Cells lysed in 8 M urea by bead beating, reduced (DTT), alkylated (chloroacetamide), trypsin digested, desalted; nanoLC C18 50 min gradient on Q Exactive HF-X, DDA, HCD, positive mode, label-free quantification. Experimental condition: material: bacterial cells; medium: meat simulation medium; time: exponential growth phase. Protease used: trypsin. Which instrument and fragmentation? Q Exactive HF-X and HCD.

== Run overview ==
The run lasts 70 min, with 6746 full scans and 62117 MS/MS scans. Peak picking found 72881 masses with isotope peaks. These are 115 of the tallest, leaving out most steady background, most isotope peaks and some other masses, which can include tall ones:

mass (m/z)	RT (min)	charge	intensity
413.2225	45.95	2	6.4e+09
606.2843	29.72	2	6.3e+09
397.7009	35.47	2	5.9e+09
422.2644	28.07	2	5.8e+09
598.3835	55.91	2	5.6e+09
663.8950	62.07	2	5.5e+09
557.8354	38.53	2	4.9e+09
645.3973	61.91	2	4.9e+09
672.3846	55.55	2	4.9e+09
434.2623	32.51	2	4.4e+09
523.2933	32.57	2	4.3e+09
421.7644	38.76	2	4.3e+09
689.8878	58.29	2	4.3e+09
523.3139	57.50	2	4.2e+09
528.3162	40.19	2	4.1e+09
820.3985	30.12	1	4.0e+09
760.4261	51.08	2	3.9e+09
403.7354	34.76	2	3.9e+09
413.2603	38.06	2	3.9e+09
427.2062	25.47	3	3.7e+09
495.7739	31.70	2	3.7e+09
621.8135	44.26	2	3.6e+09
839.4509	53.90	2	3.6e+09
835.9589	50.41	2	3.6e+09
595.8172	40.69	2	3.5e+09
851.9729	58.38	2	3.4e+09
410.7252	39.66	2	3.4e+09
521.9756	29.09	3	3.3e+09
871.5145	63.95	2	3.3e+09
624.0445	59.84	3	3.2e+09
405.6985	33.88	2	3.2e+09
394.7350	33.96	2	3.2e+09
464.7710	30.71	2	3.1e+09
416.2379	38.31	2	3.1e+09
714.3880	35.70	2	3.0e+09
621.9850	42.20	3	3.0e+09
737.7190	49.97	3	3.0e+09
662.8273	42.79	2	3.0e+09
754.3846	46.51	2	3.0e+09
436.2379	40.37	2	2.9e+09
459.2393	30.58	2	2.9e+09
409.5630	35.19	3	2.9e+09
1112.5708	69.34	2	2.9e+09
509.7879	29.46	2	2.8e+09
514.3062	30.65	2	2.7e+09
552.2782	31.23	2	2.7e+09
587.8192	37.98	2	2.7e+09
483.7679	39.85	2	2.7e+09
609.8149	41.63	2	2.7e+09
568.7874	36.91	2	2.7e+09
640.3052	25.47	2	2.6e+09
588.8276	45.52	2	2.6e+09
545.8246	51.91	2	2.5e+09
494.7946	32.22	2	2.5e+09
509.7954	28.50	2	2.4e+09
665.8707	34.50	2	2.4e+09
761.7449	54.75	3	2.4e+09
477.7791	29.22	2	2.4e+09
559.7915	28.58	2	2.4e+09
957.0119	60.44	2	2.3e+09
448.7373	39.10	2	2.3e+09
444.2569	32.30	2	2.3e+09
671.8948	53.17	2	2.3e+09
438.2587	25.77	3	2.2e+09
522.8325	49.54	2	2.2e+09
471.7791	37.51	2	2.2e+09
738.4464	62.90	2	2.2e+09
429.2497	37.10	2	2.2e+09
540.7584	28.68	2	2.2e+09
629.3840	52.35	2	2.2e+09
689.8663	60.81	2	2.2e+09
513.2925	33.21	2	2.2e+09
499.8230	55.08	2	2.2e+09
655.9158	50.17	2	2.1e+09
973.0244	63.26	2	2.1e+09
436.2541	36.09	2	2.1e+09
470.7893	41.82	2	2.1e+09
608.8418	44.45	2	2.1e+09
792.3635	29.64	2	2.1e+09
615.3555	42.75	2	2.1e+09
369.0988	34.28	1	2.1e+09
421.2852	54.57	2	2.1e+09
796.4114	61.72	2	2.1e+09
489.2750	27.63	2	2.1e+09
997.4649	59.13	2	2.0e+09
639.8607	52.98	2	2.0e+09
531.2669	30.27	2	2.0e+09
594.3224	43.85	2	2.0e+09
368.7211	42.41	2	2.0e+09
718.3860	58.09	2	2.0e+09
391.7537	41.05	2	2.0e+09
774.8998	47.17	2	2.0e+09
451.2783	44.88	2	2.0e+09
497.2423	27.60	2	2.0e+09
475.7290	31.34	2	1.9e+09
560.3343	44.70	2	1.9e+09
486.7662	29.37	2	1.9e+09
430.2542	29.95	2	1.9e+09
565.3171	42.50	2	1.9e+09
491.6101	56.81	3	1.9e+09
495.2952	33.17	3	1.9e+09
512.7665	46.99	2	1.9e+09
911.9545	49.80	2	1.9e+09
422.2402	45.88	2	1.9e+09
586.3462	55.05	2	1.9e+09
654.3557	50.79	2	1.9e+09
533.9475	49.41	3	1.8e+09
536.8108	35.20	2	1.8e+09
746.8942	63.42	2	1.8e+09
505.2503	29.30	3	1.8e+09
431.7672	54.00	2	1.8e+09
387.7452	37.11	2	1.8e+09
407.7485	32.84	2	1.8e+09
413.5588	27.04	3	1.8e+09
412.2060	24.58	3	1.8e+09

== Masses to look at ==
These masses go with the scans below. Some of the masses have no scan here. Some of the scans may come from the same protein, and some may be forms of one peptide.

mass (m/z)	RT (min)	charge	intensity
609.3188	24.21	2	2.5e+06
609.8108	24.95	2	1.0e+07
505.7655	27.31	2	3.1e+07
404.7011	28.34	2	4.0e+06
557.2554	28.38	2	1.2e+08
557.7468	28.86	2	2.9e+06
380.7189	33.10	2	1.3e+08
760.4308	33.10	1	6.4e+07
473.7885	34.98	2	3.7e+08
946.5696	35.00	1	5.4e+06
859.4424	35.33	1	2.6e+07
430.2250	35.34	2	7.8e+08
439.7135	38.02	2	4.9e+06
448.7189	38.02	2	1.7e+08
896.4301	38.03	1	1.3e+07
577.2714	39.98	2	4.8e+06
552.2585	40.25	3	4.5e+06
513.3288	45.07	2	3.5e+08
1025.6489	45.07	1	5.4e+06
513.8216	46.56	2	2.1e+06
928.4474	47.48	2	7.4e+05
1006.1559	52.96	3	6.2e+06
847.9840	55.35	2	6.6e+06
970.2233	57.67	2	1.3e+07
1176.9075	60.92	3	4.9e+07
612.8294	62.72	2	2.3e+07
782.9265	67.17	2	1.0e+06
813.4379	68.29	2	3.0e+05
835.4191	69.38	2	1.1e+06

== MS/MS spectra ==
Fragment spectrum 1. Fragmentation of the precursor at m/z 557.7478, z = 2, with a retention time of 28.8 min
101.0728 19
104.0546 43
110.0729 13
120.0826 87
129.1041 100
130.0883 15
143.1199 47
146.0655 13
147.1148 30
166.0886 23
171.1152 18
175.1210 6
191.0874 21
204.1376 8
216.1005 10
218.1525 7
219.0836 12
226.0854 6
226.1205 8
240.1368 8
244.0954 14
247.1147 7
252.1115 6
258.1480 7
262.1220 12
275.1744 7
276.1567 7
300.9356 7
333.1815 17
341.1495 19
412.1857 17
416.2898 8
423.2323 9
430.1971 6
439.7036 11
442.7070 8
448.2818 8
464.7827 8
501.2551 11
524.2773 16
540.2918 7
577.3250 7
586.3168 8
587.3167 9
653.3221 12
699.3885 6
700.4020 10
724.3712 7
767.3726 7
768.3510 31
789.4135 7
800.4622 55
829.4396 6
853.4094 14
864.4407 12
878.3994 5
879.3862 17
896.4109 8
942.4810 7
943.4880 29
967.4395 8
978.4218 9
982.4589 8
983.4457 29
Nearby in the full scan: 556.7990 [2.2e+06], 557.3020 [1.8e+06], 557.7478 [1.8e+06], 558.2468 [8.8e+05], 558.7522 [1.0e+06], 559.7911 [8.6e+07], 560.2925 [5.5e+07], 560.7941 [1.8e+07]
Peak identities: imm Q = 101.0728 | imm M = 104.0546 | imm F = 120.0826 | y1-H2O = 129.1041 | y1-NH3 = 130.0883 | y1 = 147.1148 | a2 = 191.0874 | b2 = 219.0836 | y2-H2O = 258.1480 | y2 = 276.1567 | y3 = 423.2323 | y7-H2O(2+) = 439.7036 | y4 = 524.2773 | y5 = 653.3221 | y6 = 768.3510 | y7-H2O = 878.3994 | y7-NH3 = 879.3862 | y7 = 896.4109 | y8 = 983.4457
Top candidate: MSQN[+0.9840]ETFEK
Assignment confidence: almost certain, 98%
Protein: Acyl carrier protein (acpP, A0A2R8A193)

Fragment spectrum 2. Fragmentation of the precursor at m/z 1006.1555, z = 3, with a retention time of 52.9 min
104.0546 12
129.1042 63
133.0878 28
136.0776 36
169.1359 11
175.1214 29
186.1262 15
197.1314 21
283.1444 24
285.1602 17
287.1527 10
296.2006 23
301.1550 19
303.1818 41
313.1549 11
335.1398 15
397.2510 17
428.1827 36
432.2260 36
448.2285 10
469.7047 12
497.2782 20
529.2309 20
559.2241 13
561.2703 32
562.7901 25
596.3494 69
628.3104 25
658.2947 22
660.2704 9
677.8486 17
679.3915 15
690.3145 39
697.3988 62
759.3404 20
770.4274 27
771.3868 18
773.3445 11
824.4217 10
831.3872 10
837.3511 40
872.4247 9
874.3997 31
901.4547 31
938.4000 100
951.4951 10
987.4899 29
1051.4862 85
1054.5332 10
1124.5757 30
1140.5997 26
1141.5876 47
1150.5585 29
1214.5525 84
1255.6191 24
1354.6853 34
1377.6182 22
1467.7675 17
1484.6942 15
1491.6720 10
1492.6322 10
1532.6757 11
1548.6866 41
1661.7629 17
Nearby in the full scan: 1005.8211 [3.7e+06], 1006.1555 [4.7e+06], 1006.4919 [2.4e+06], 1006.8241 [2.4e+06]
Peak identities: imm M = 104.0546 | imm Y = 136.0776 | internal PV-CO = 169.1359 | y1 = 175.1214 | internal GK = 186.1262 | internal PV = 197.1314 | b3-H2O = 283.1444 | internal LGN = 285.1602 | internal PVV = 296.2006 | b3 = 301.1550 | y2 = 303.1818 | internal PSQ = 313.1549 | internal GNY = 335.1398 | internal PVVT = 397.2510 | internal PSQD = 428.1827 | y3 = 432.2260 | internal LGNY = 448.2285 | y7(2+) = 469.7047 | b5 = 497.2782 | internal PSQDM = 559.2241 | y4 = 561.2703 | b11(2+) = 562.7901 | b6 = 596.3494 | b12(2+) = 628.3104 | internal PSQDMV = 658.2947 | b13(2+) = 677.8486 | b7-H2O = 679.3915 | y5 = 690.3145 | b7 = 697.3988 | y13(2+) = 831.3872 | y6 = 837.3511 | y7-CH4SO = 874.3997 | b17(2+) = 901.4547 | y7 = 938.4000 | y8-CH4SO = 987.4899 | y8 = 1051.4862 | b11 = 1124.5757 | y9-CH4SO = 1150.5585 | y9 = 1214.5525 | b12 = 1255.6191 | b13 = 1354.6853 | y10 = 1377.6182 | b14 = 1467.7675 | y12-CH4SO = 1484.6942 | y11 = 1491.6720 | y12 = 1548.6866 | y13 = 1661.7629
Top candidate: DGKPVVTPSQDMVLGNYYLTM[+15.9949]EEEQR selected as M+1
Assignment confidence: almost certain, 99%
Protein: DNA-directed RNA polymerase subunit beta' (rpoC, A0A2R7ZTM7)

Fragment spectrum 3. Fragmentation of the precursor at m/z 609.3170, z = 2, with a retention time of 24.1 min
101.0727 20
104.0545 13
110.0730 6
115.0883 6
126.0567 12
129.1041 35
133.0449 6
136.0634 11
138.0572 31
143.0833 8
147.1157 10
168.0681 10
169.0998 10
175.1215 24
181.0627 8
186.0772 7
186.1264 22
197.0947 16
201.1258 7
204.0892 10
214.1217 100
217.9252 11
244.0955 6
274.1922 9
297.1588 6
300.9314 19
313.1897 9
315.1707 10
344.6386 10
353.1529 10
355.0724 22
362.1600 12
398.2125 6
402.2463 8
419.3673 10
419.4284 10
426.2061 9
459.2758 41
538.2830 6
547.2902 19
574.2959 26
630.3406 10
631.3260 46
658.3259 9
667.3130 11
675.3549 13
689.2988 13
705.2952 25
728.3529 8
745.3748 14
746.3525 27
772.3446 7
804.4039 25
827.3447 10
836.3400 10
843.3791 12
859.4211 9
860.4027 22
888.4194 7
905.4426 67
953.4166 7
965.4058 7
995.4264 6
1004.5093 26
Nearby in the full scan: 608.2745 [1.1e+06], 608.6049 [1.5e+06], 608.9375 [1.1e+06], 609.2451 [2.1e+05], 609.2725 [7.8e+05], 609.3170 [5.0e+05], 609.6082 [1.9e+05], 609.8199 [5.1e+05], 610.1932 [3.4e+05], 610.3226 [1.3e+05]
Peak identities: imm Q = 101.0727 | y1-H2O = 129.1041 | y1 = 147.1157 | a2 = 186.1264 | b2-NH3 = 197.0947 | y2-NH3 = 201.1258 | b2 = 214.1217 | internal NVT-H2O = 297.1588 | b3 = 313.1897 | internal NVT = 315.1707 | y6 = 547.2902 | y7-NH3 = 658.3259 | y7 = 675.3549 | b7 = 728.3529 | y8 = 804.4039 | y9-NH3 = 888.4194 | y9 = 905.4426 | y10 = 1004.5093
Top candidate: VNVTEQGNGTAK
Assignment confidence: almost certain, 99%
Protein: Uncharacterized protein (CKN69_01235, A0A2R7ZYG2)

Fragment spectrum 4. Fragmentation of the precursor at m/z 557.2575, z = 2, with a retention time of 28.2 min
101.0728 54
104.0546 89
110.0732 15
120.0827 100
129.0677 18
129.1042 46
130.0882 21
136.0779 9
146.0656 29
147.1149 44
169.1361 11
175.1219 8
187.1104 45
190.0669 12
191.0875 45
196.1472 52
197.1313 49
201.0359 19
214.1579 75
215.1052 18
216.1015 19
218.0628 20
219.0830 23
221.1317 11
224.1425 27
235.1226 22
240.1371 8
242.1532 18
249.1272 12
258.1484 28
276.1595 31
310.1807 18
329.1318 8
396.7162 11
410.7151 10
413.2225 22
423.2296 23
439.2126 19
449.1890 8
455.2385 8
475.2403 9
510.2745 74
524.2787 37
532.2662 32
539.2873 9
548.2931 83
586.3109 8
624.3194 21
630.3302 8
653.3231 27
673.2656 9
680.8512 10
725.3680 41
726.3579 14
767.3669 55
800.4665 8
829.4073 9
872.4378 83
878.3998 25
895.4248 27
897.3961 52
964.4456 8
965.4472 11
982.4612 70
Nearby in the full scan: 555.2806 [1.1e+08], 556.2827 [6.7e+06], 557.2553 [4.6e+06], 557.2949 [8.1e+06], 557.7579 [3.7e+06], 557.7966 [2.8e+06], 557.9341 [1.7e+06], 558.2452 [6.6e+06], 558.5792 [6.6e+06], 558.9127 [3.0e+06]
Compared with scan 1, the neutral mass is about 0.98 Da lighter. Recurring here: scan 1's b2, y1, y2, y3, y4 and y5. Moved by the same mass: scan 1's y6 to 767.3669, y7 to 895.4248, y8 to 982.4612.
Peak identities: imm Q = 101.0728 | imm M = 104.0546 | imm F = 120.0827 | y1-H2O = 129.1042 | y1-NH3 = 130.0882 | y1 = 147.1149 | a2 = 191.0875 | b2 = 219.0830 | y2-H2O = 258.1484 | y2 = 276.1595 | b3-H2O = 329.1318 | y3 = 423.2296 | y7-H2O(2+) = 439.2126 | y4 = 524.2787 | y5 = 653.3231 | b6-H2O = 673.2656 | y6 = 767.3669 | y7-NH3 = 878.3998 | y7 = 895.4248 | y8-H2O = 964.4456 | y8 = 982.4612
Top candidate: MSQNETFEK
Assignment confidence: almost certain, 99%
Protein: Acyl carrier protein (acpP, A0A2R8A193)

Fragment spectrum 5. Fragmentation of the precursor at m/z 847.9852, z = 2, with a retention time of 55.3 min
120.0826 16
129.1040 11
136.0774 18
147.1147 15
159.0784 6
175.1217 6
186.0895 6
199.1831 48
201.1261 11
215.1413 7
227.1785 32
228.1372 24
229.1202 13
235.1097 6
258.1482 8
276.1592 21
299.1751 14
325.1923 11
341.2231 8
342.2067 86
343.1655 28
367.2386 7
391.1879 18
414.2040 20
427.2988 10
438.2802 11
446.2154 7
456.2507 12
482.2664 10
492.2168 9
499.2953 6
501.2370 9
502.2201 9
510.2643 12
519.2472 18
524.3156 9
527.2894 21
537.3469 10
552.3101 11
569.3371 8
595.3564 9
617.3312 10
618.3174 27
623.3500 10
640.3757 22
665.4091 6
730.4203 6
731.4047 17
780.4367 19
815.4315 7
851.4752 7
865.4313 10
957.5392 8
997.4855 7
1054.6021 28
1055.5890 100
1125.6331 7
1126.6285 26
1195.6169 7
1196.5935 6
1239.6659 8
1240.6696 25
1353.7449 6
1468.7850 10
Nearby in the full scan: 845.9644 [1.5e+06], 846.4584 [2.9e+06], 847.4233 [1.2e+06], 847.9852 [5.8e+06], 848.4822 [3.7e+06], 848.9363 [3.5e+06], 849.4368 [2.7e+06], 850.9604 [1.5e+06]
Peak identities: y1-H2O = 129.1040 | y1 = 147.1147 | internal NA = 186.0895 | a2 = 199.1831 | internal LD-CO = 201.1261 | b2 = 227.1785 | internal LN = 228.1372 | internal LD = 229.1202 | y2-H2O = 258.1482 | y2 = 276.1592 | internal LNA = 299.1751 | internal PNI = 325.1923 | internal NII = 341.2231 | b3 = 342.2067 | internal DLN = 343.1655 | y3 = 391.1879 | internal DLNA = 414.2040 | internal PNII = 438.2802 | internal LDLN = 456.2507 | y4-H2O = 501.2370 | y4-NH3 = 502.2201 | y4 = 519.2472 | internal PNIIV = 537.3469 | b5-NH3 = 552.3101 | b5 = 569.3371 | y5 = 618.3174 | b6-NH3 = 623.3500 | b6 = 640.3757 | internal PNIIVQ = 665.4091 | y6 = 731.4047 | b8 = 851.4752 | y9 = 1055.5890 | y10 = 1126.6285 | y11 = 1240.6696 | y12 = 1353.7449 | y13 = 1468.7850
Top candidate: LLDLNAPNIIVQN[+0.9840]EK
Assignment confidence: almost certain, 99%
Protein: DNA-directed RNA polymerase subunit beta' (rpoC, A0A2R7ZTM7)

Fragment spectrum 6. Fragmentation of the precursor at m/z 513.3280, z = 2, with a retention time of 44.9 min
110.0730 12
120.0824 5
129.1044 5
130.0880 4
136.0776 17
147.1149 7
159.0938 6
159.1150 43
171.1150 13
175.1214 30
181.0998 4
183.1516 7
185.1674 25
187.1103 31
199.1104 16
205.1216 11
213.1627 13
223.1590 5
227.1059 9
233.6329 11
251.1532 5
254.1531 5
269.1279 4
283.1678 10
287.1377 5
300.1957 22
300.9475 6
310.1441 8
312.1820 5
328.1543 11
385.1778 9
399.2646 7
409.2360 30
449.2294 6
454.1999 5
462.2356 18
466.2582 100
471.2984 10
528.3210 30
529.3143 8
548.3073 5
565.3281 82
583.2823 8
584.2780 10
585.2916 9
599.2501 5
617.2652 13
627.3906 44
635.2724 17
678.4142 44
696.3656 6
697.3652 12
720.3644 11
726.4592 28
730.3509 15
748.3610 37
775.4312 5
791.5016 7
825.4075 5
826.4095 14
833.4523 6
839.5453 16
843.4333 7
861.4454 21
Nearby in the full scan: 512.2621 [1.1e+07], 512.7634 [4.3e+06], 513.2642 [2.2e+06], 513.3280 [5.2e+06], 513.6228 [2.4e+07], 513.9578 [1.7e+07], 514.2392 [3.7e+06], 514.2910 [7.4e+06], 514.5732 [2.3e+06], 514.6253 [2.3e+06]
Peak identities: y1-H2O = 129.1044 | y1-NH3 = 130.0880 | y1 = 147.1149 | a2 = 159.1150 | b2 = 187.1103 | internal VGP = 254.1531 | internal GPN = 269.1279 | b3 = 300.1957 | b4 = 399.2646 | y4 = 471.2984 | y5 = 528.3210 | y6 = 627.3906 | y7 = 726.4592 | y8 = 839.5453
Top candidate: SVIVVGPNLK
Assignment confidence: almost certain, 99%
Protein: DNA-directed RNA polymerase subunit beta' (rpoC, A0A2R7ZTM7)
Likely also present: IPTEGSYILVGPHR, charge 3, m/z 513.62; its peaks: y1 = 175.1214 | y2 = 312.1820 | y3 = 409.2360 | y4 = 466.2582 | y5 = 565.3281 | b6 = 585.2916 | y6 = 678.4142 | b7 = 748.3610 | y7 = 791.5016 | b8 = 861.4454

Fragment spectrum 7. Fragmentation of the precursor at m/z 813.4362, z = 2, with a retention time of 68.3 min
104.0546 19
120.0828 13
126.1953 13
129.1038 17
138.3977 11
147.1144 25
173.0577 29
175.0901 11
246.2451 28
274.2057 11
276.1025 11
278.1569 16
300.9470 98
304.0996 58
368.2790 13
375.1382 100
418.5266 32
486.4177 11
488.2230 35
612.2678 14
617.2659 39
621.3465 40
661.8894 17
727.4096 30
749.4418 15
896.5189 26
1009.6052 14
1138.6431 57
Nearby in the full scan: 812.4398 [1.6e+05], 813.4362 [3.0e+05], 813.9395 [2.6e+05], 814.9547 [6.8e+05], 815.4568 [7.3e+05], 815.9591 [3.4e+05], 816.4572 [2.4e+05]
Peak identities: imm M = 104.0546 | imm F = 120.0828 | y1-H2O = 129.1038 | y1 = 147.1144 | b1 = 173.0577 | a2 = 276.1025 | y2 = 278.1569 | b2 = 304.0996 | b3 = 375.1382 | b4 = 488.2230 | b5 = 617.2659 | y5 = 621.3465 | y11(2+) = 661.8894 | y12(2+) = 727.4096 | y6 = 749.4418 | y7 = 896.5189 | y8 = 1009.6052 | y9 = 1138.6431
Top candidate: [+43.0058]-EMAIELFKPFVMK
Assignment confidence: highly likely, 90%
Protein: DNA-directed RNA polymerase subunit beta' (rpoC, A0A2R7ZTM7)

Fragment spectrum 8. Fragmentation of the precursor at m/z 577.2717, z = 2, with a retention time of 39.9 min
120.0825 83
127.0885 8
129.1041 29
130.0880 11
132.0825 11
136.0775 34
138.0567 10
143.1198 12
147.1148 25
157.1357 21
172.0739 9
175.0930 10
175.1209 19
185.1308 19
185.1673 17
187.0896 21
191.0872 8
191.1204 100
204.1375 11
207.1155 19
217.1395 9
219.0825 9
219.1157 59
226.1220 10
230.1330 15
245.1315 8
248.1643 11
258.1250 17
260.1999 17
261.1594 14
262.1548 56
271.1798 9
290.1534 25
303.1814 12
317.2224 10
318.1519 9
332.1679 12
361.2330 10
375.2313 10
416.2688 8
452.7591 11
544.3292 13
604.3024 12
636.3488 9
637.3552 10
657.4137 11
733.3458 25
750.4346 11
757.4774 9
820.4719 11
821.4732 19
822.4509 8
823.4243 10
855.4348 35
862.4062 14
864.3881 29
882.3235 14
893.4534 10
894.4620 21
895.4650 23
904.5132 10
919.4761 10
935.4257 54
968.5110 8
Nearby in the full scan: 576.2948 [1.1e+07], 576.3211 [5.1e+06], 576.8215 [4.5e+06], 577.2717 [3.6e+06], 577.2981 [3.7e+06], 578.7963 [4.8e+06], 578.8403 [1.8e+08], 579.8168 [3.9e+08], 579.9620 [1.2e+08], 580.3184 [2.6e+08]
Peak identities: imm F = 120.0825 | y1-H2O = 129.1041 | y1-NH3 = 130.0880 | y1 = 147.1148 | a2 = 191.1204 | b2 = 219.1157 | y2 = 260.1999 | b3 = 290.1534 | y3 = 375.2313 | y5 = 604.3024 | y6 = 733.3458 | y7 = 864.3881 | y8 = 935.4257
Top candidate: AFAMENDDIK
Assignment confidence: almost certain, 99%
Protein: Aminoglycoside 6-adenylyltransferase (MX635_00495, A0AAW8R978)
Likely also present: YADM[+15.9949]LQIGAR, charge 2, m/z 577.30; its peaks: y1 = 175.1209 | y3 = 303.1814 | y4 = 416.2688 | y5 = 544.3292 | y6 = 657.4137 | y8 = 919.4761

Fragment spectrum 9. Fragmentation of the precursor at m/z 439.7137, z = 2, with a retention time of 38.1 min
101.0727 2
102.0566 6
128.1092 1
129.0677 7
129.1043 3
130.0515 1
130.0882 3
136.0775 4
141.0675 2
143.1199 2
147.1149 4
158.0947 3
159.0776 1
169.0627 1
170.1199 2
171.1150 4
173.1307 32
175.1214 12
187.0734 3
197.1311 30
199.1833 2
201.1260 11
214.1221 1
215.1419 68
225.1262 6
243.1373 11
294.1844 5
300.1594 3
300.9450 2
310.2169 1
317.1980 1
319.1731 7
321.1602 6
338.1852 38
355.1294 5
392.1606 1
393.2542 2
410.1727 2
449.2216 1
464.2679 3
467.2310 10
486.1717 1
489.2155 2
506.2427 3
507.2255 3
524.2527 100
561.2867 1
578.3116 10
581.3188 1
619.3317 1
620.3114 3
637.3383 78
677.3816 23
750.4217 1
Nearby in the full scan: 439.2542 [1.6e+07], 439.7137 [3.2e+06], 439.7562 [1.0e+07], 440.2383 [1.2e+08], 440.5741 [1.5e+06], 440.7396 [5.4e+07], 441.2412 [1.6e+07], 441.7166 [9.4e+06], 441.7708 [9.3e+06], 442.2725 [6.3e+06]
Peak identities: a1 = 102.0566 | y1-H2O = 129.1043 | y1-NH3 = 130.0882 | y1 = 147.1149 | a2 = 159.0776 | b2-H2O = 169.0627 | b2 = 187.0734 | y2 = 294.1844 | b4 = 355.1294 | y3 = 393.2542 | b5 = 486.1717 | y5 = 581.3188
Top candidate: EGE[-18.0106]GMVFK
Assignment confidence: less likely, 35%
Protein: DNA-directed RNA polymerase subunit beta' (rpoC, A0A2R7ZTM7), if the peptide is right

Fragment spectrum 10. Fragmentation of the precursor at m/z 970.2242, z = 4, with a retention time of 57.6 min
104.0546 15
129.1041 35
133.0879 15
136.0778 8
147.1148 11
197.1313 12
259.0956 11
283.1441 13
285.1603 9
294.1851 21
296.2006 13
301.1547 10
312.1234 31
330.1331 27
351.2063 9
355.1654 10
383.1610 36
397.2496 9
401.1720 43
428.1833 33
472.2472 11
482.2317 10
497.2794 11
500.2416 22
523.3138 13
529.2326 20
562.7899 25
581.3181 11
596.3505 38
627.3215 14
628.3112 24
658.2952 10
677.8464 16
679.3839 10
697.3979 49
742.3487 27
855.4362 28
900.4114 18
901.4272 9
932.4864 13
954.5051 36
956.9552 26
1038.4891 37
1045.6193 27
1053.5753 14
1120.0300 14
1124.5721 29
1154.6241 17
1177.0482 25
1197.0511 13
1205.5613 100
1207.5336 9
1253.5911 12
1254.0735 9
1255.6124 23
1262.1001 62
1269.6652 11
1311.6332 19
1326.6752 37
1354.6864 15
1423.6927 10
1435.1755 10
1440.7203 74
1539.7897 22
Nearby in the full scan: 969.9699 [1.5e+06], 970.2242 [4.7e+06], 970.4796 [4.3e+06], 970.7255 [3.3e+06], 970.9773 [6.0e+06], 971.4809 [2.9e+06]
Peak identities: imm M = 104.0546 | y1-H2O = 129.1041 | imm Y = 136.0778 | y1 = 147.1148 | y3(2+) = 197.1313 | internal EE = 259.0956 | b3-H2O = 283.1441 | internal LGN = 285.1603 | y2 = 294.1851 | internal PVV = 296.2006 | b3 = 301.1547 | internal PVVT = 397.2496 | internal PSQD = 428.1833 | b5 = 497.2794 | b11(2+) = 562.7899 | y5 = 581.3181 | b6 = 596.3505 | b12(2+) = 628.3112 | internal PSQDMV = 658.2952 | b13(2+) = 677.8464 | b7-H2O = 679.3839 | b7 = 697.3979 | y15(2+) = 900.4114 | y16(2+) = 956.9552 | y17(2+) = 1038.4891 | y18(2+) = 1120.0300 | b11 = 1124.5721 | y19(2+) = 1177.0482 | y20-NH3(2+) = 1197.0511 | y20(2+) = 1205.5613 | y21-NH3(2+) = 1253.5911 | b12 = 1255.6124 | y21(2+) = 1262.1001 | y22(2+) = 1311.6332 | b13 = 1354.6864
Top candidate: DGKPVVTPSQDMVLGNYYLTMEEEQREGEGMVFK selected as M+1
Assignment confidence: highly likely, 90%
Protein: DNA-directed RNA polymerase subunit beta' (rpoC, A0A2R7ZTM7)

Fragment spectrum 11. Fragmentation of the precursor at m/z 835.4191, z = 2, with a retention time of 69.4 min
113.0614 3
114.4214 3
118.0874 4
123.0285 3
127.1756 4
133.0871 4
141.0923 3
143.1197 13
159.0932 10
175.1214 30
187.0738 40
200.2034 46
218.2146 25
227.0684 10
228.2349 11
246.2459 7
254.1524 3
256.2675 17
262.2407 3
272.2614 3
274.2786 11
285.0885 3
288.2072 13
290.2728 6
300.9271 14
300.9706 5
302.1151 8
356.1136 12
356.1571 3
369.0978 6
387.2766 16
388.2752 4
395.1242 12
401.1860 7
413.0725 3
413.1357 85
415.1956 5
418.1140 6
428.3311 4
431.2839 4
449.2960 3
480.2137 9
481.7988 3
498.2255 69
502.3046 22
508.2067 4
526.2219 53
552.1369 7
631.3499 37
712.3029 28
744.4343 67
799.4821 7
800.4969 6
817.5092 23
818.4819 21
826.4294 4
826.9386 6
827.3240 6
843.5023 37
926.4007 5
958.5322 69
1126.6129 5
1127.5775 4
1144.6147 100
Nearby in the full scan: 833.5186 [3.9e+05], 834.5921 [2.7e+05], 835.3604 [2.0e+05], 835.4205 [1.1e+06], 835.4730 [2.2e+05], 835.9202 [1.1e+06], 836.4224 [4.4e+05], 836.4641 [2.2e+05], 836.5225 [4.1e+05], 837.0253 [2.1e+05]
Peak identities: imm W = 159.0932 | y1 = 175.1214 | internal EG = 187.0738 | b2 = 227.0684 | y2 = 288.2072 | internal WD = 302.1151 | b3 = 356.1136 | y3 = 387.2766 | b4-H2O = 395.1242 | internal WDV = 401.1860 | b4 = 413.1357 | a5 = 498.2255 | y4 = 502.3046 | b5-H2O = 508.2067 | b5 = 526.2219 | y5 = 631.3499 | b6 = 712.3029 | y6 = 744.4343 | b7 = 827.3240 | y7 = 843.5023 | b8 = 926.4007 | y8 = 958.5322 | y9-H2O = 1126.6129 | y9-NH3 = 1127.5775 | y9 = 1144.6147
Top candidate: [-17.0265]-QDEGIWDVLEDVIR
Assignment confidence: almost certain, 99%
Protein: DNA-directed RNA polymerase subunit beta' (rpoC, A0A2R7ZTM7)

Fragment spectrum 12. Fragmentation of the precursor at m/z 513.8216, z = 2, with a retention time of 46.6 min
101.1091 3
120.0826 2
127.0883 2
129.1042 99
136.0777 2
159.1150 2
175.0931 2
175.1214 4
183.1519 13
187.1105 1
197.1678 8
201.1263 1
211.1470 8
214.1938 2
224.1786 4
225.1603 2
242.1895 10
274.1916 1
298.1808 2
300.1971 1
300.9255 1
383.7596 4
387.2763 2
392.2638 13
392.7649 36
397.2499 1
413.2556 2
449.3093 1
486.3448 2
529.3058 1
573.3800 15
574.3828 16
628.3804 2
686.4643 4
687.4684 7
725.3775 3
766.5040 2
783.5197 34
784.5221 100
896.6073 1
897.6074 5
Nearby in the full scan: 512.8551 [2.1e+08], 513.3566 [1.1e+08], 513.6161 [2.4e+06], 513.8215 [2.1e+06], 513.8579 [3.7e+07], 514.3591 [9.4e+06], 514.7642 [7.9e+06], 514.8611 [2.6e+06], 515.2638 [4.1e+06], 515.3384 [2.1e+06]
Peak identities: no assignments
Top candidate: none found

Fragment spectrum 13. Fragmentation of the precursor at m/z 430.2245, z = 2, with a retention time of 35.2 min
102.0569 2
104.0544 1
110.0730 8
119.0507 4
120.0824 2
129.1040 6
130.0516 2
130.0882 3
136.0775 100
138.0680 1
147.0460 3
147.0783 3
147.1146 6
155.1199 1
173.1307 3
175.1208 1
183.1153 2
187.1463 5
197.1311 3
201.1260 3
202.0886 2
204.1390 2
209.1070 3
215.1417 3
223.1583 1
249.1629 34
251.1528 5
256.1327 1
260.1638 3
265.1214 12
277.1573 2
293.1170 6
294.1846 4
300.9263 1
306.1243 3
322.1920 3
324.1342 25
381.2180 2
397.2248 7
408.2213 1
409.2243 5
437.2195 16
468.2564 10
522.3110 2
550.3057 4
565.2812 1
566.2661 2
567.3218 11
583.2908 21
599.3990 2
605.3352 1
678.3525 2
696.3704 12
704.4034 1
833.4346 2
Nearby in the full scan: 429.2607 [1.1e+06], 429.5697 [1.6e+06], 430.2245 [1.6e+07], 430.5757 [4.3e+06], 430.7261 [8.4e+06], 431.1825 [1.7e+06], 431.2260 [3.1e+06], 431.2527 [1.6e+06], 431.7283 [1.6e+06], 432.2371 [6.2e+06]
Peak identities: imm H = 110.0730 | y1-NH3 = 130.0516 | imm Y = 136.0775 | y1 = 147.0783 | internal AH = 209.1070 | internal HL-CO = 223.1583 | a2 = 249.1629 | internal HL = 251.1528 | y2 = 260.1638 | b2 = 277.1573 | internal AHL = 322.1920 | internal DAH = 324.1342 | y3 = 397.2248 | internal IDAH = 437.2195 | y5-H2O = 565.2812 | y5-NH3 = 566.2661 | y5 = 583.2908 | y6 = 696.3704
Top candidate: YIDAHLQ
Assignment confidence: almost certain, 99%
Protein: Acyl carrier protein (acpP, A0A2R8A193)

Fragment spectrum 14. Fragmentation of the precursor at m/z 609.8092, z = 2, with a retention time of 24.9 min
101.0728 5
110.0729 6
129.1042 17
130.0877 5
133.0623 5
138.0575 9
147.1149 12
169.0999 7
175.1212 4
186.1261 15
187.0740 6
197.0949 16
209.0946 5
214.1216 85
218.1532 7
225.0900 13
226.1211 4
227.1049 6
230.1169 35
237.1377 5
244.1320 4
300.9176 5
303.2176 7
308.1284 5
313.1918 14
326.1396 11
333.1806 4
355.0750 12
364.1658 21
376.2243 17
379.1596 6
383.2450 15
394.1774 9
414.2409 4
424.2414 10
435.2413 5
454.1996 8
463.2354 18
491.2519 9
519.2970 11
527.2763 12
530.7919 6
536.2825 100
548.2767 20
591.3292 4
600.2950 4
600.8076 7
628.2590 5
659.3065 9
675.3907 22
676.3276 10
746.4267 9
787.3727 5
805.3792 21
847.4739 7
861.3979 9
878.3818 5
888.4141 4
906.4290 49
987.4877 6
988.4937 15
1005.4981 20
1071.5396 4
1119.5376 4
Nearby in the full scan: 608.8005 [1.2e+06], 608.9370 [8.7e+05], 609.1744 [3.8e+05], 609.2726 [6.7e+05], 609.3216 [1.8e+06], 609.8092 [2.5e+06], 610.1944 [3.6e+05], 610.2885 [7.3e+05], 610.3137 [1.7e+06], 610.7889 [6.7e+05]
Against scan 3, this peptide measures about 0.98 Da heavier. Recurring here: scan 3's b2, b3 and y1. Shifted by that mass: that scan's y6 to 548.2767, y8 to 805.3792, y9 to 906.4290, y10 to 1005.4981.
Peak identities: imm Q = 101.0728 | y1-H2O = 129.1042 | y1-NH3 = 130.0877 | y1 = 147.1149 | a2 = 186.1261 | b2-NH3 = 197.0949 | b2 = 214.1216 | y2 = 218.1532 | internal GTA = 230.1169 | b3 = 313.1918 | y4 = 376.2243 | b4 = 414.2409 | y5 = 491.2519 | y6 = 548.2767 | precursor-H2O(2+) = 600.8076 | y7-NH3 = 659.3065 | y8-H2O = 787.3727 | y8 = 805.3792 | y9-H2O = 888.4141 | y9 = 906.4290 | y10-H2O = 987.4877 | y10 = 1005.4981 | y11 = 1119.5376
Top candidate: VNVTEQGN[+0.9840]GTAK
Assignment confidence: almost certain, 99%
Protein: Uncharacterized protein (CKN69_01235, A0A2R7ZYG2)

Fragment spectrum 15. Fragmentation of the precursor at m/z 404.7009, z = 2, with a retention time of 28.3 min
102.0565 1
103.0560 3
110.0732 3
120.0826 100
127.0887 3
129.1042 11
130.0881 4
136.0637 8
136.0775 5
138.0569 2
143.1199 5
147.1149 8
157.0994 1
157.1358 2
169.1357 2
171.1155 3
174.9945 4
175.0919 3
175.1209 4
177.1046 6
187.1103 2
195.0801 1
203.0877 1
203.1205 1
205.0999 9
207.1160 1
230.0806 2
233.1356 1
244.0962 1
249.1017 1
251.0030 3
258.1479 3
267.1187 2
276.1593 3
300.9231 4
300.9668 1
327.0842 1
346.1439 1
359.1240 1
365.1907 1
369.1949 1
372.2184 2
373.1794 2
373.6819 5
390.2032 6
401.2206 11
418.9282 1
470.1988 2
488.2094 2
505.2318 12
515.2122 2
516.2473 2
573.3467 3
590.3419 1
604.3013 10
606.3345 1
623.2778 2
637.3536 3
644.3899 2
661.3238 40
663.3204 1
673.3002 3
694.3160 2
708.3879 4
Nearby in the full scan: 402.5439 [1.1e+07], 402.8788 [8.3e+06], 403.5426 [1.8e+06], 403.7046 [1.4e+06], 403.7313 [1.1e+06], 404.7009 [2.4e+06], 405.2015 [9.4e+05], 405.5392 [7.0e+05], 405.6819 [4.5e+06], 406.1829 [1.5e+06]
Peak identities: imm E = 102.0565 | imm F = 120.0826 | y1-H2O = 129.1042 | y1-NH3 = 130.0881 | y1 = 147.1149 | internal GV = 157.0994 | a2 = 177.1046 | b2 = 205.0999 | internal DN = 230.0806 | internal NE = 244.0962 | y2-H2O = 258.1479 | y2 = 276.1593 | internal DNE = 359.1240 | y3-NH3 = 373.1794 | y3 = 390.2032 | y4-NH3 = 488.2094 | y4 = 505.2318 | y5 = 604.3013 | y6 = 661.3238
Top candidate: FGVDNEK
Assignment confidence: almost certain, 99%
Protein: Acyl carrier protein (acpP, A0A2R8A193)

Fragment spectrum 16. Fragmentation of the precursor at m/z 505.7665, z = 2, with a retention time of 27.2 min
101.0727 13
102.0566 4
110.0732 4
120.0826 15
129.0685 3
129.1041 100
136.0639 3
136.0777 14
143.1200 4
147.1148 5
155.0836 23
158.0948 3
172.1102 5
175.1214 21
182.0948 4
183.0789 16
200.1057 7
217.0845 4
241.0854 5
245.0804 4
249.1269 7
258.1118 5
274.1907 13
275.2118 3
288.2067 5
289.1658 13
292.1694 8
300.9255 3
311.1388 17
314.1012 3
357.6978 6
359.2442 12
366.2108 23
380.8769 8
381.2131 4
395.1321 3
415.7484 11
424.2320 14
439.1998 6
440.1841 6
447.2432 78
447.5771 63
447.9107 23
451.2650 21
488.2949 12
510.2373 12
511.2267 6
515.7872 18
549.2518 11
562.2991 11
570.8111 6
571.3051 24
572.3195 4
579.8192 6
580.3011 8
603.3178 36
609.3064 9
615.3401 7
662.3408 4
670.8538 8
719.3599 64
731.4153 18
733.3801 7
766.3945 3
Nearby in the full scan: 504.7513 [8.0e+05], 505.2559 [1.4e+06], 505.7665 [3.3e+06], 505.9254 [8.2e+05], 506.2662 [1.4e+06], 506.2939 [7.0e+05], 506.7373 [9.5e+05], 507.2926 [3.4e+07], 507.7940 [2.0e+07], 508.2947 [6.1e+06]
Peak identities: imm Y = 136.0777 | y1-NH3 = 158.0948 | y1 = 175.1214 | b2 = 292.1694 | y7(2+) = 424.2320 | y4 = 549.2518 | y5 = 662.3408 | y6 = 719.3599
Top candidate: YKGIVC[+57.0215]DR
Assignment confidence: almost certain, 99%
Protein: DNA-directed RNA polymerase subunit beta' (rpoC, A0A2R7ZTM7)

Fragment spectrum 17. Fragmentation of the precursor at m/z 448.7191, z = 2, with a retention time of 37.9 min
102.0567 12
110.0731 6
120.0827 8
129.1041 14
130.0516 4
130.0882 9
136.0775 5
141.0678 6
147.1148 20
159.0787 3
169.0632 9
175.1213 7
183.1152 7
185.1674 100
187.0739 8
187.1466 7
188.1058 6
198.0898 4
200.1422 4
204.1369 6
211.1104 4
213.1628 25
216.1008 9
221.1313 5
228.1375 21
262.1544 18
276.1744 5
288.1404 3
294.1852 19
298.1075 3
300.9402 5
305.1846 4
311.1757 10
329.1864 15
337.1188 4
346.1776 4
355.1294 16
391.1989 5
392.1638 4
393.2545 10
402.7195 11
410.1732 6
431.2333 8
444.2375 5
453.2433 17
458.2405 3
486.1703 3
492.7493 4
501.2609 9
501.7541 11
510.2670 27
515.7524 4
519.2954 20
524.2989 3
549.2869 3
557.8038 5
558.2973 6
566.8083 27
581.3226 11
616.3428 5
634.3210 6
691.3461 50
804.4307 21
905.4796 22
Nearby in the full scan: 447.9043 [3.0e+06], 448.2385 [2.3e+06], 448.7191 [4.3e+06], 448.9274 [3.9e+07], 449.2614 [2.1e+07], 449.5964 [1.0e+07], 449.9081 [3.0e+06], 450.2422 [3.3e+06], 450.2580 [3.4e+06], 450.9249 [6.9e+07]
Peak identities: a1 = 102.0567 | imm F = 120.0827 | y1-H2O = 129.1041 | y1-NH3 = 130.0882 | y1 = 147.1148 | a2 = 159.0787 | b2-H2O = 169.0632 | b2 = 187.0739 | y2-H2O = 276.1744 | y2 = 294.1852 | b3-H2O = 298.1075 | b4-H2O = 355.1294 | y3 = 393.2545 | b5-H2O = 486.1703 | y4 = 524.2989 | y5 = 581.3226
Top candidate: EGEGMVFK
Assignment confidence: almost certain, 99%
Protein: DNA-directed RNA polymerase subunit beta' (rpoC, A0A2R7ZTM7)
Likely also present: LVINTLGDKESR, charge 3, m/z 448.92; its peaks: y1 = 175.1213 | b2 = 213.1628 | y2 = 262.1544 | y3 = 391.1989 | y4 = 519.2954 | y5 = 634.3210 | y6 = 691.3461 | y7 = 804.4307 | y8 = 905.4796

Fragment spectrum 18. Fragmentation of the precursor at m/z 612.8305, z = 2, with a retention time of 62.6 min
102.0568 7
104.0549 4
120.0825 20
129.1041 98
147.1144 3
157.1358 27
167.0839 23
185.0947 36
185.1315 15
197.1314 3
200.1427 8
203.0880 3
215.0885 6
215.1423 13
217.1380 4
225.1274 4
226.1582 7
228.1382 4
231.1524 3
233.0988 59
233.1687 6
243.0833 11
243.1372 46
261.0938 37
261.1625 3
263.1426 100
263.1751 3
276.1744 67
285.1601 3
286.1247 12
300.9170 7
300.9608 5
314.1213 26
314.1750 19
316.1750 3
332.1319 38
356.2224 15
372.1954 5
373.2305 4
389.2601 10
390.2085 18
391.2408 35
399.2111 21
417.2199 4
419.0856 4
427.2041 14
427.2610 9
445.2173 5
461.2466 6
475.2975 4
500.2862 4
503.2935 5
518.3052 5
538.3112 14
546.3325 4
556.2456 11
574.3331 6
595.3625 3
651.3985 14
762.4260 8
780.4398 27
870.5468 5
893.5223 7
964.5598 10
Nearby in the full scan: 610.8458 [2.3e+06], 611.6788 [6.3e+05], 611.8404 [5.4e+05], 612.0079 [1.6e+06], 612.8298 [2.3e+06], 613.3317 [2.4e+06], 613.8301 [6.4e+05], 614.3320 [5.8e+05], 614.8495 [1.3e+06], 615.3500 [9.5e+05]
Peak identities: a1 = 102.0568 | imm M = 104.0549 | imm F = 120.0825 | internal AI-CO = 157.1358 | internal AI = 185.1315 | internal MA = 203.0880 | internal IE-CO = 215.1423 | internal IE-H2O = 225.1274 | internal KP = 226.1582 | a2 = 233.0988 | internal LF-CO = 233.1687 | b2-H2O = 243.0833 | internal IE = 243.1372 | b2 = 261.0938 | internal LF = 261.1625 | y2 = 263.1426 | internal FK = 276.1744 | b3-H2O = 314.1213 | internal AIE = 314.1750 | internal MAI = 316.1750 | b3 = 332.1319 | internal IEL = 356.2224 | internal ELF-H2O = 372.1954 | y3-H2O = 373.2305 | internal LFK = 389.2601 | internal ELF = 390.2085 | y3 = 391.2408 | a4 = 417.2199 | b4-H2O = 427.2041 | internal AIEL = 427.2610 | b4 = 445.2173 | internal IELF = 503.2935 | internal ELFK = 518.3052 | y4 = 538.3112 | b5-H2O = 556.2456 | y5 = 651.3985 | y6-H2O = 762.4260 | y6 = 780.4398 | y7 = 893.5223 | y8 = 964.5598
Top candidate: EMAIELFKPF
Assignment confidence: almost certain, 99%
Protein: DNA-directed RNA polymerase subunit beta' (rpoC, A0A2R7ZTM7)

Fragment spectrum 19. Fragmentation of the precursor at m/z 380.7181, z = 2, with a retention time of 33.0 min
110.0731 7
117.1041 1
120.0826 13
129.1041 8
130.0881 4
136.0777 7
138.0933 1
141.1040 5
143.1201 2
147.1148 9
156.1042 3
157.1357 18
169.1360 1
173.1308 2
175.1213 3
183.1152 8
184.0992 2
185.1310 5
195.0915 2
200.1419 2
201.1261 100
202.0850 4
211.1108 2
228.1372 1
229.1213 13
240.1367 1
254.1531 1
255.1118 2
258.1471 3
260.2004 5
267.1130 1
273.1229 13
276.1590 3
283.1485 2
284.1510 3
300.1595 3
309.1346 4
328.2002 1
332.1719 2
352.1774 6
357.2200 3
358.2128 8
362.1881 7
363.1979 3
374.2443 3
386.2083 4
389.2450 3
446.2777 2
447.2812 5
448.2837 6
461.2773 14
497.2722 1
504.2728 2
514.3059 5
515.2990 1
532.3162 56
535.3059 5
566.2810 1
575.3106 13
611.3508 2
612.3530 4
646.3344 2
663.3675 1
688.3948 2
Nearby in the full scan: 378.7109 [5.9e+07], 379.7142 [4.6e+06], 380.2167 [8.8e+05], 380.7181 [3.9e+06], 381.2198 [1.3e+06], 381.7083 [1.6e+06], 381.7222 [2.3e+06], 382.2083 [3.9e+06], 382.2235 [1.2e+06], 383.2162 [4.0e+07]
Peak identities: y1-H2O = 129.1041 | y1-NH3 = 130.0881 | y1 = 147.1148 | internal LA-CO = 157.1357 | internal LA = 185.1310 | internal NI-CO = 200.1419 | a2 = 201.1261 | internal SN = 202.0850 | b2-H2O = 211.1108 | internal NI = 228.1372 | b2 = 229.1213 | internal ASN-H2O = 255.1118 | y5-NH3(2+) = 258.1471 | y2 = 260.2004 | internal ASN = 273.1229 | b3 = 300.1595 | y3-NH3 = 357.2200 | y3 = 374.2443 | internal LASN = 386.2083 | y4 = 461.2773 | y5-H2O = 514.3059 | y5 = 532.3162
Top candidate: DLASNIK
Assignment confidence: almost certain, 99%
Protein: DNA-directed RNA polymerase subunit beta' (rpoC, A0A2R7ZTM7)

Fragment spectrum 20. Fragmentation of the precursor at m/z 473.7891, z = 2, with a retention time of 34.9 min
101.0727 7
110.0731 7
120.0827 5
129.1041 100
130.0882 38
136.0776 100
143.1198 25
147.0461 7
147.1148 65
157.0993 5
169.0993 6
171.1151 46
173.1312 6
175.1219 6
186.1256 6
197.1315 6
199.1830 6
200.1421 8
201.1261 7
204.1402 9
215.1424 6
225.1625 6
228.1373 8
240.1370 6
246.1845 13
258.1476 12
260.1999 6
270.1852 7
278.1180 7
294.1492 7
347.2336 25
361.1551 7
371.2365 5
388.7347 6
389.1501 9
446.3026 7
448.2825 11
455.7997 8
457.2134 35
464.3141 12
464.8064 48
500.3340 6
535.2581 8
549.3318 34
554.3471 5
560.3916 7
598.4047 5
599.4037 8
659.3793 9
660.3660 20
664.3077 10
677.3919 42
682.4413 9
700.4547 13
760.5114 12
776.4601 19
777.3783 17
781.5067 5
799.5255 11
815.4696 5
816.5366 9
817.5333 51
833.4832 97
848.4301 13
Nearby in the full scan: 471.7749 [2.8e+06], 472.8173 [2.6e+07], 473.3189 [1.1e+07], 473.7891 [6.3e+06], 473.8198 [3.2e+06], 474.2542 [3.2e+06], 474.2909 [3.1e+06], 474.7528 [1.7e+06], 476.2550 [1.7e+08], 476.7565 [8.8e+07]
Peak identities: imm Q = 101.0727 | y1-H2O = 129.1041 | y1-NH3 = 130.0882 | a2 = 143.1198 | y1 = 147.1148 | internal GV = 157.0993 | b2 = 171.1151 | internal SL-CO = 173.1312 | internal VQ-CO = 200.1421 | internal SL = 201.1261 | internal VQ = 228.1373 | y2 = 260.1999 | b3 = 270.1852 | y3 = 347.2336 | y7(2+) = 388.7347 | y4 = 448.2825 | y5 = 549.3318 | y6-H2O = 659.3793 | y6-NH3 = 660.3660 | y6 = 677.3919 | y7 = 776.4601 | y8-H2O = 815.4696 | y8 = 833.4832
Top candidate: IGVQTTSLK
Assignment confidence: almost certain, 99%
Protein: DNA-directed RNA polymerase subunit beta' (rpoC, A0A2R7ZTM7)

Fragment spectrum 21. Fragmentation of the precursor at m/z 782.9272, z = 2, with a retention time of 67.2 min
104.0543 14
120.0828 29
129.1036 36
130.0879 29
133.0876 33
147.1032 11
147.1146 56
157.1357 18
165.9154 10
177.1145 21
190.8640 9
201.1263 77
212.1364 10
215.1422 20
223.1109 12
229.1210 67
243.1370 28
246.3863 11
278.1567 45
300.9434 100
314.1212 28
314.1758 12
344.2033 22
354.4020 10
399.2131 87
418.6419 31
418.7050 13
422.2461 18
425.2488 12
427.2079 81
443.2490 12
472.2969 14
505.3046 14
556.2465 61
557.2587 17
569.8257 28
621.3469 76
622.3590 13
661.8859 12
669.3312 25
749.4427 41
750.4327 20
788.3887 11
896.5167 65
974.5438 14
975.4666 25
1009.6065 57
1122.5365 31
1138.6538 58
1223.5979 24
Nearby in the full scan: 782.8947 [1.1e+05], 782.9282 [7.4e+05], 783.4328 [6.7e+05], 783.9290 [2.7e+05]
Against scan 7, the neutral mass is about 61.02 Da lighter. The peaks in common include scan 7's y1, y2, y5, y6, y7, y8, y9 and y11(2+). Moved by the same mass: scan 7's b3 to 314.1212, b4 to 427.2079, b5 to 556.2465.
Peak identities: imm M = 104.0543 | imm F = 120.0828 | y1-H2O = 129.1036 | y1-NH3 = 130.0879 | y1 = 147.1146 | internal IE-CO = 215.1422 | internal IE = 243.1370 | y2 = 278.1567 | b3 = 314.1212 | internal AIE = 314.1758 | internal PFV = 344.2033 | a4 = 399.2131 | b4 = 427.2079 | internal KPFV = 472.2969 | y8(2+) = 505.3046 | b5 = 556.2465 | y9(2+) = 569.8257 | y5 = 621.3469 | y11(2+) = 661.8859 | b6 = 669.3312 | y6 = 749.4427 | y7 = 896.5167 | y8 = 1009.6065 | y9 = 1138.6538
Top candidate: [-18.0106]-EMAIELFKPFVMK
Assignment confidence: more likely than not, 75%
Protein: DNA-directed RNA polymerase subunit beta' (rpoC, A0A2R7ZTM7), if the peptide is right

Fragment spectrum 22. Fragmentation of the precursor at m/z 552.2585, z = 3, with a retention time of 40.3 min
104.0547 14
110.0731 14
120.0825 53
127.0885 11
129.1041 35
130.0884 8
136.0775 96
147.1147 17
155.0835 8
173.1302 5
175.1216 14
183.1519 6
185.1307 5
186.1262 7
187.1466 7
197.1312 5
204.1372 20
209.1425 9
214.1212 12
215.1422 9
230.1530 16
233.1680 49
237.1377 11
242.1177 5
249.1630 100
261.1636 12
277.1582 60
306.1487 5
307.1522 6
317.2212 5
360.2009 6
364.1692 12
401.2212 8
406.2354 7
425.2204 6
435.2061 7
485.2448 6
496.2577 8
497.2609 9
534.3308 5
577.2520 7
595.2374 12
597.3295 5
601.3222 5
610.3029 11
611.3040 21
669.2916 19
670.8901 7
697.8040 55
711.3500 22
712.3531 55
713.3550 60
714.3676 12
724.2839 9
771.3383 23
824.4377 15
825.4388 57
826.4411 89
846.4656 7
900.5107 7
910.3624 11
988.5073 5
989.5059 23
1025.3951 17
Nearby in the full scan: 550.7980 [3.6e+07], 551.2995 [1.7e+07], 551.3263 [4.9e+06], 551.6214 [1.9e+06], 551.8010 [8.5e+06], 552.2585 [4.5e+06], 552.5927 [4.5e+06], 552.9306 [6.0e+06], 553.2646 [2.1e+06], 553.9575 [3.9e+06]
Peak identities: imm F = 120.0825 | y1-H2O = 129.1041 | y1-NH3 = 130.0884 | y1 = 147.1147 | y2-H2O = 186.1262 | y2 = 204.1372 | a2 = 233.1680 | internal GPS = 242.1177 | b2 = 261.1636 | y3 = 364.1692 | y4 = 435.2061 | y9(2+) = 577.2520 | y5 = 595.2374 | y11(2+) = 669.2916 | y12(2+) = 697.8040 | y6 = 724.2839 | y13(2+) = 771.3383 | y7 = 910.3624 | y8 = 1025.3951
Top candidate: IFGPSKDWEC[+57.0215]AC[+57.0215]GK
Assignment confidence: almost certain, 99%
Protein: DNA-directed RNA polymerase subunit beta' (rpoC, A0A2R7ZTM7)
Likely also present: LYITNAYSR, charge 2, m/z 550.80; its peaks: y1 = 175.1216 | b2 = 277.1582 | y3 = 425.2204 | y4 = 496.2577 | y5 = 610.3029 | y6 = 711.3500 | y7 = 824.4377

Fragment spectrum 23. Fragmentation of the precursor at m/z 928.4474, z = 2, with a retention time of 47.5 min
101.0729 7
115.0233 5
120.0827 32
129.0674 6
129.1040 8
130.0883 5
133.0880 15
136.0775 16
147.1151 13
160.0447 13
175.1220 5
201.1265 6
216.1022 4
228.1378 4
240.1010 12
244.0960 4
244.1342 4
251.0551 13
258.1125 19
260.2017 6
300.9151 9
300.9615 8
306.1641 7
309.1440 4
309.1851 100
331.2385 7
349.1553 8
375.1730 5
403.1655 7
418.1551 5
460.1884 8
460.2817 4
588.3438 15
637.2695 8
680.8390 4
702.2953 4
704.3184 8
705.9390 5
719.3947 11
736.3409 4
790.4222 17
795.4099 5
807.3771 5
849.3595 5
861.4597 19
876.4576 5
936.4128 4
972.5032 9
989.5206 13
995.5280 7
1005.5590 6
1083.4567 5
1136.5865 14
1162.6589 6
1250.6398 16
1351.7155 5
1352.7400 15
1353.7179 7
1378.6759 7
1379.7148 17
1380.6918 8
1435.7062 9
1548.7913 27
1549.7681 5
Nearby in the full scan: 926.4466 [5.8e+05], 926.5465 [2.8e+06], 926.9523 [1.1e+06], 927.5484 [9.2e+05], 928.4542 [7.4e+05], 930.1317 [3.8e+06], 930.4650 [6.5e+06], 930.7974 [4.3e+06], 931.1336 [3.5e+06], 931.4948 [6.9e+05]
Peak identities: imm Q = 101.0729 | imm F = 120.0827 | y1-H2O = 129.1040 | y1-NH3 = 130.0883 | imm Y = 136.0775 | y1 = 147.1151 | b2-H2O = 240.1010 | b2 = 258.1125 | y2 = 260.2017 | y3 = 331.2385 | internal QYG = 349.1553 | b3-H2O = 403.1655 | b4-H2O = 460.1884 | y4 = 460.2817 | y6 = 588.3438 | y13-H2O(2+) = 680.8390 | b6-H2O = 702.2953 | y7 = 719.3947 | y8 = 790.4222 | b7-H2O = 849.3595 | y9 = 861.4597 | y10-NH3 = 972.5032 | y10 = 989.5206 | y11 = 1136.5865 | y12 = 1250.6398 | y13 = 1378.6759 | y14 = 1435.7062
Top candidate: EQYGQNFQAAMGAEAIK
Assignment confidence: almost certain, 99%
Protein: DNA-directed RNA polymerase subunit beta' (rpoC, A0A2R7ZTM7)

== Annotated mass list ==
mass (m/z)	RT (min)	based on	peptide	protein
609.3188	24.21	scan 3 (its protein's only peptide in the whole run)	VNVTEQGNGTAK	Uncharacterized protein (A0A2R7ZYG2) (rests on one peptide)
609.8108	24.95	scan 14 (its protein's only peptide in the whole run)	VNVTEQGN[+0.9840]GTAK	Uncharacterized protein (A0A2R7ZYG2) (rests on one peptide)
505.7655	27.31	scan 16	YKGIVC[+57.0215]DR	rpoC
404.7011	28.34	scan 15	FGVDNEK	acpP
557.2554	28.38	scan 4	MSQNETFEK	acpP
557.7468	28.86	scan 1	MSQN[+0.9840]ETFEK	acpP
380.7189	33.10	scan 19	DLASNIK	rpoC
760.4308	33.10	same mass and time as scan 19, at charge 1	DLASNIK	rpoC
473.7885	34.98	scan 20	IGVQTTSLK	rpoC
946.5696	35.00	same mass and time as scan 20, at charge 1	IGVQTTSLK	rpoC
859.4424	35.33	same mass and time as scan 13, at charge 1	YIDAHLQ	acpP
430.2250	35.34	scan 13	YIDAHLQ	acpP
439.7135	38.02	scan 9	EGE[-18.0106]GMVFK (only a guess)	rpoC, if the peptide is right
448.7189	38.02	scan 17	EGEGMVFK	rpoC
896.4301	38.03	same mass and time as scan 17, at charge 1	EGEGMVFK	rpoC
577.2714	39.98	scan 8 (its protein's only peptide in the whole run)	AFAMENDDIK	Aminoglycoside 6-adenylyltransferase (A0AAW8R978) (rests on one peptide)
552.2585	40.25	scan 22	IFGPSKDWEC[+57.0215]AC[+57.0215]GK	rpoC
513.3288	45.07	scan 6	SVIVVGPNLK	rpoC
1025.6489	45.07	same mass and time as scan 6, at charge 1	SVIVVGPNLK	rpoC
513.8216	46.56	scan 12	unassigned	-
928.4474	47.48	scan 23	EQYGQNFQAAMGAEAIK	rpoC
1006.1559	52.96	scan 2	DGKPVVTPSQDMVLGNYYLTM[+15.9949]EEEQR selected as M+1	rpoC
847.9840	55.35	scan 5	LLDLNAPNIIVQN[+0.9840]EK	rpoC
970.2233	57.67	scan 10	DGKPVVTPSQDMVLGNYYLTMEEEQREGEGMVFK selected as M+1	rpoC
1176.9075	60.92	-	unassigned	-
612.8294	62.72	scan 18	EMAIELFKPF	rpoC
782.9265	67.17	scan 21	[-18.0106]-EMAIELFKPFVMK (uncertain)	rpoC, if the peptide is right
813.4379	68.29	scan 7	[+43.0058]-EMAIELFKPFVMK	rpoC
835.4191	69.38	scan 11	[-17.0265]-QDEGIWDVLEDVIR	rpoC

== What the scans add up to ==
- Scans 1, 4, 13 and 15: 3 peptides of Acyl carrier protein (acpP, A0A2R8A193). These scans cover residues 1-9, 18-24 and 74-80 of its 80 residues.
- Scans 2, 5, 6, 7, 10, 11, 16, 17, 18, 19, 20, 22 and 23: 13 peptides of DNA-directed RNA polymerase subunit beta' (rpoC, A0A2R7ZTM7). These scans cover residues 51-64, 70-77, 160-176, 271-285, 342-351, 360-372, 378-384, 393-406, 484-517 and 537-545 of its 1209 residues. Scans 9 and 21 may belong here too.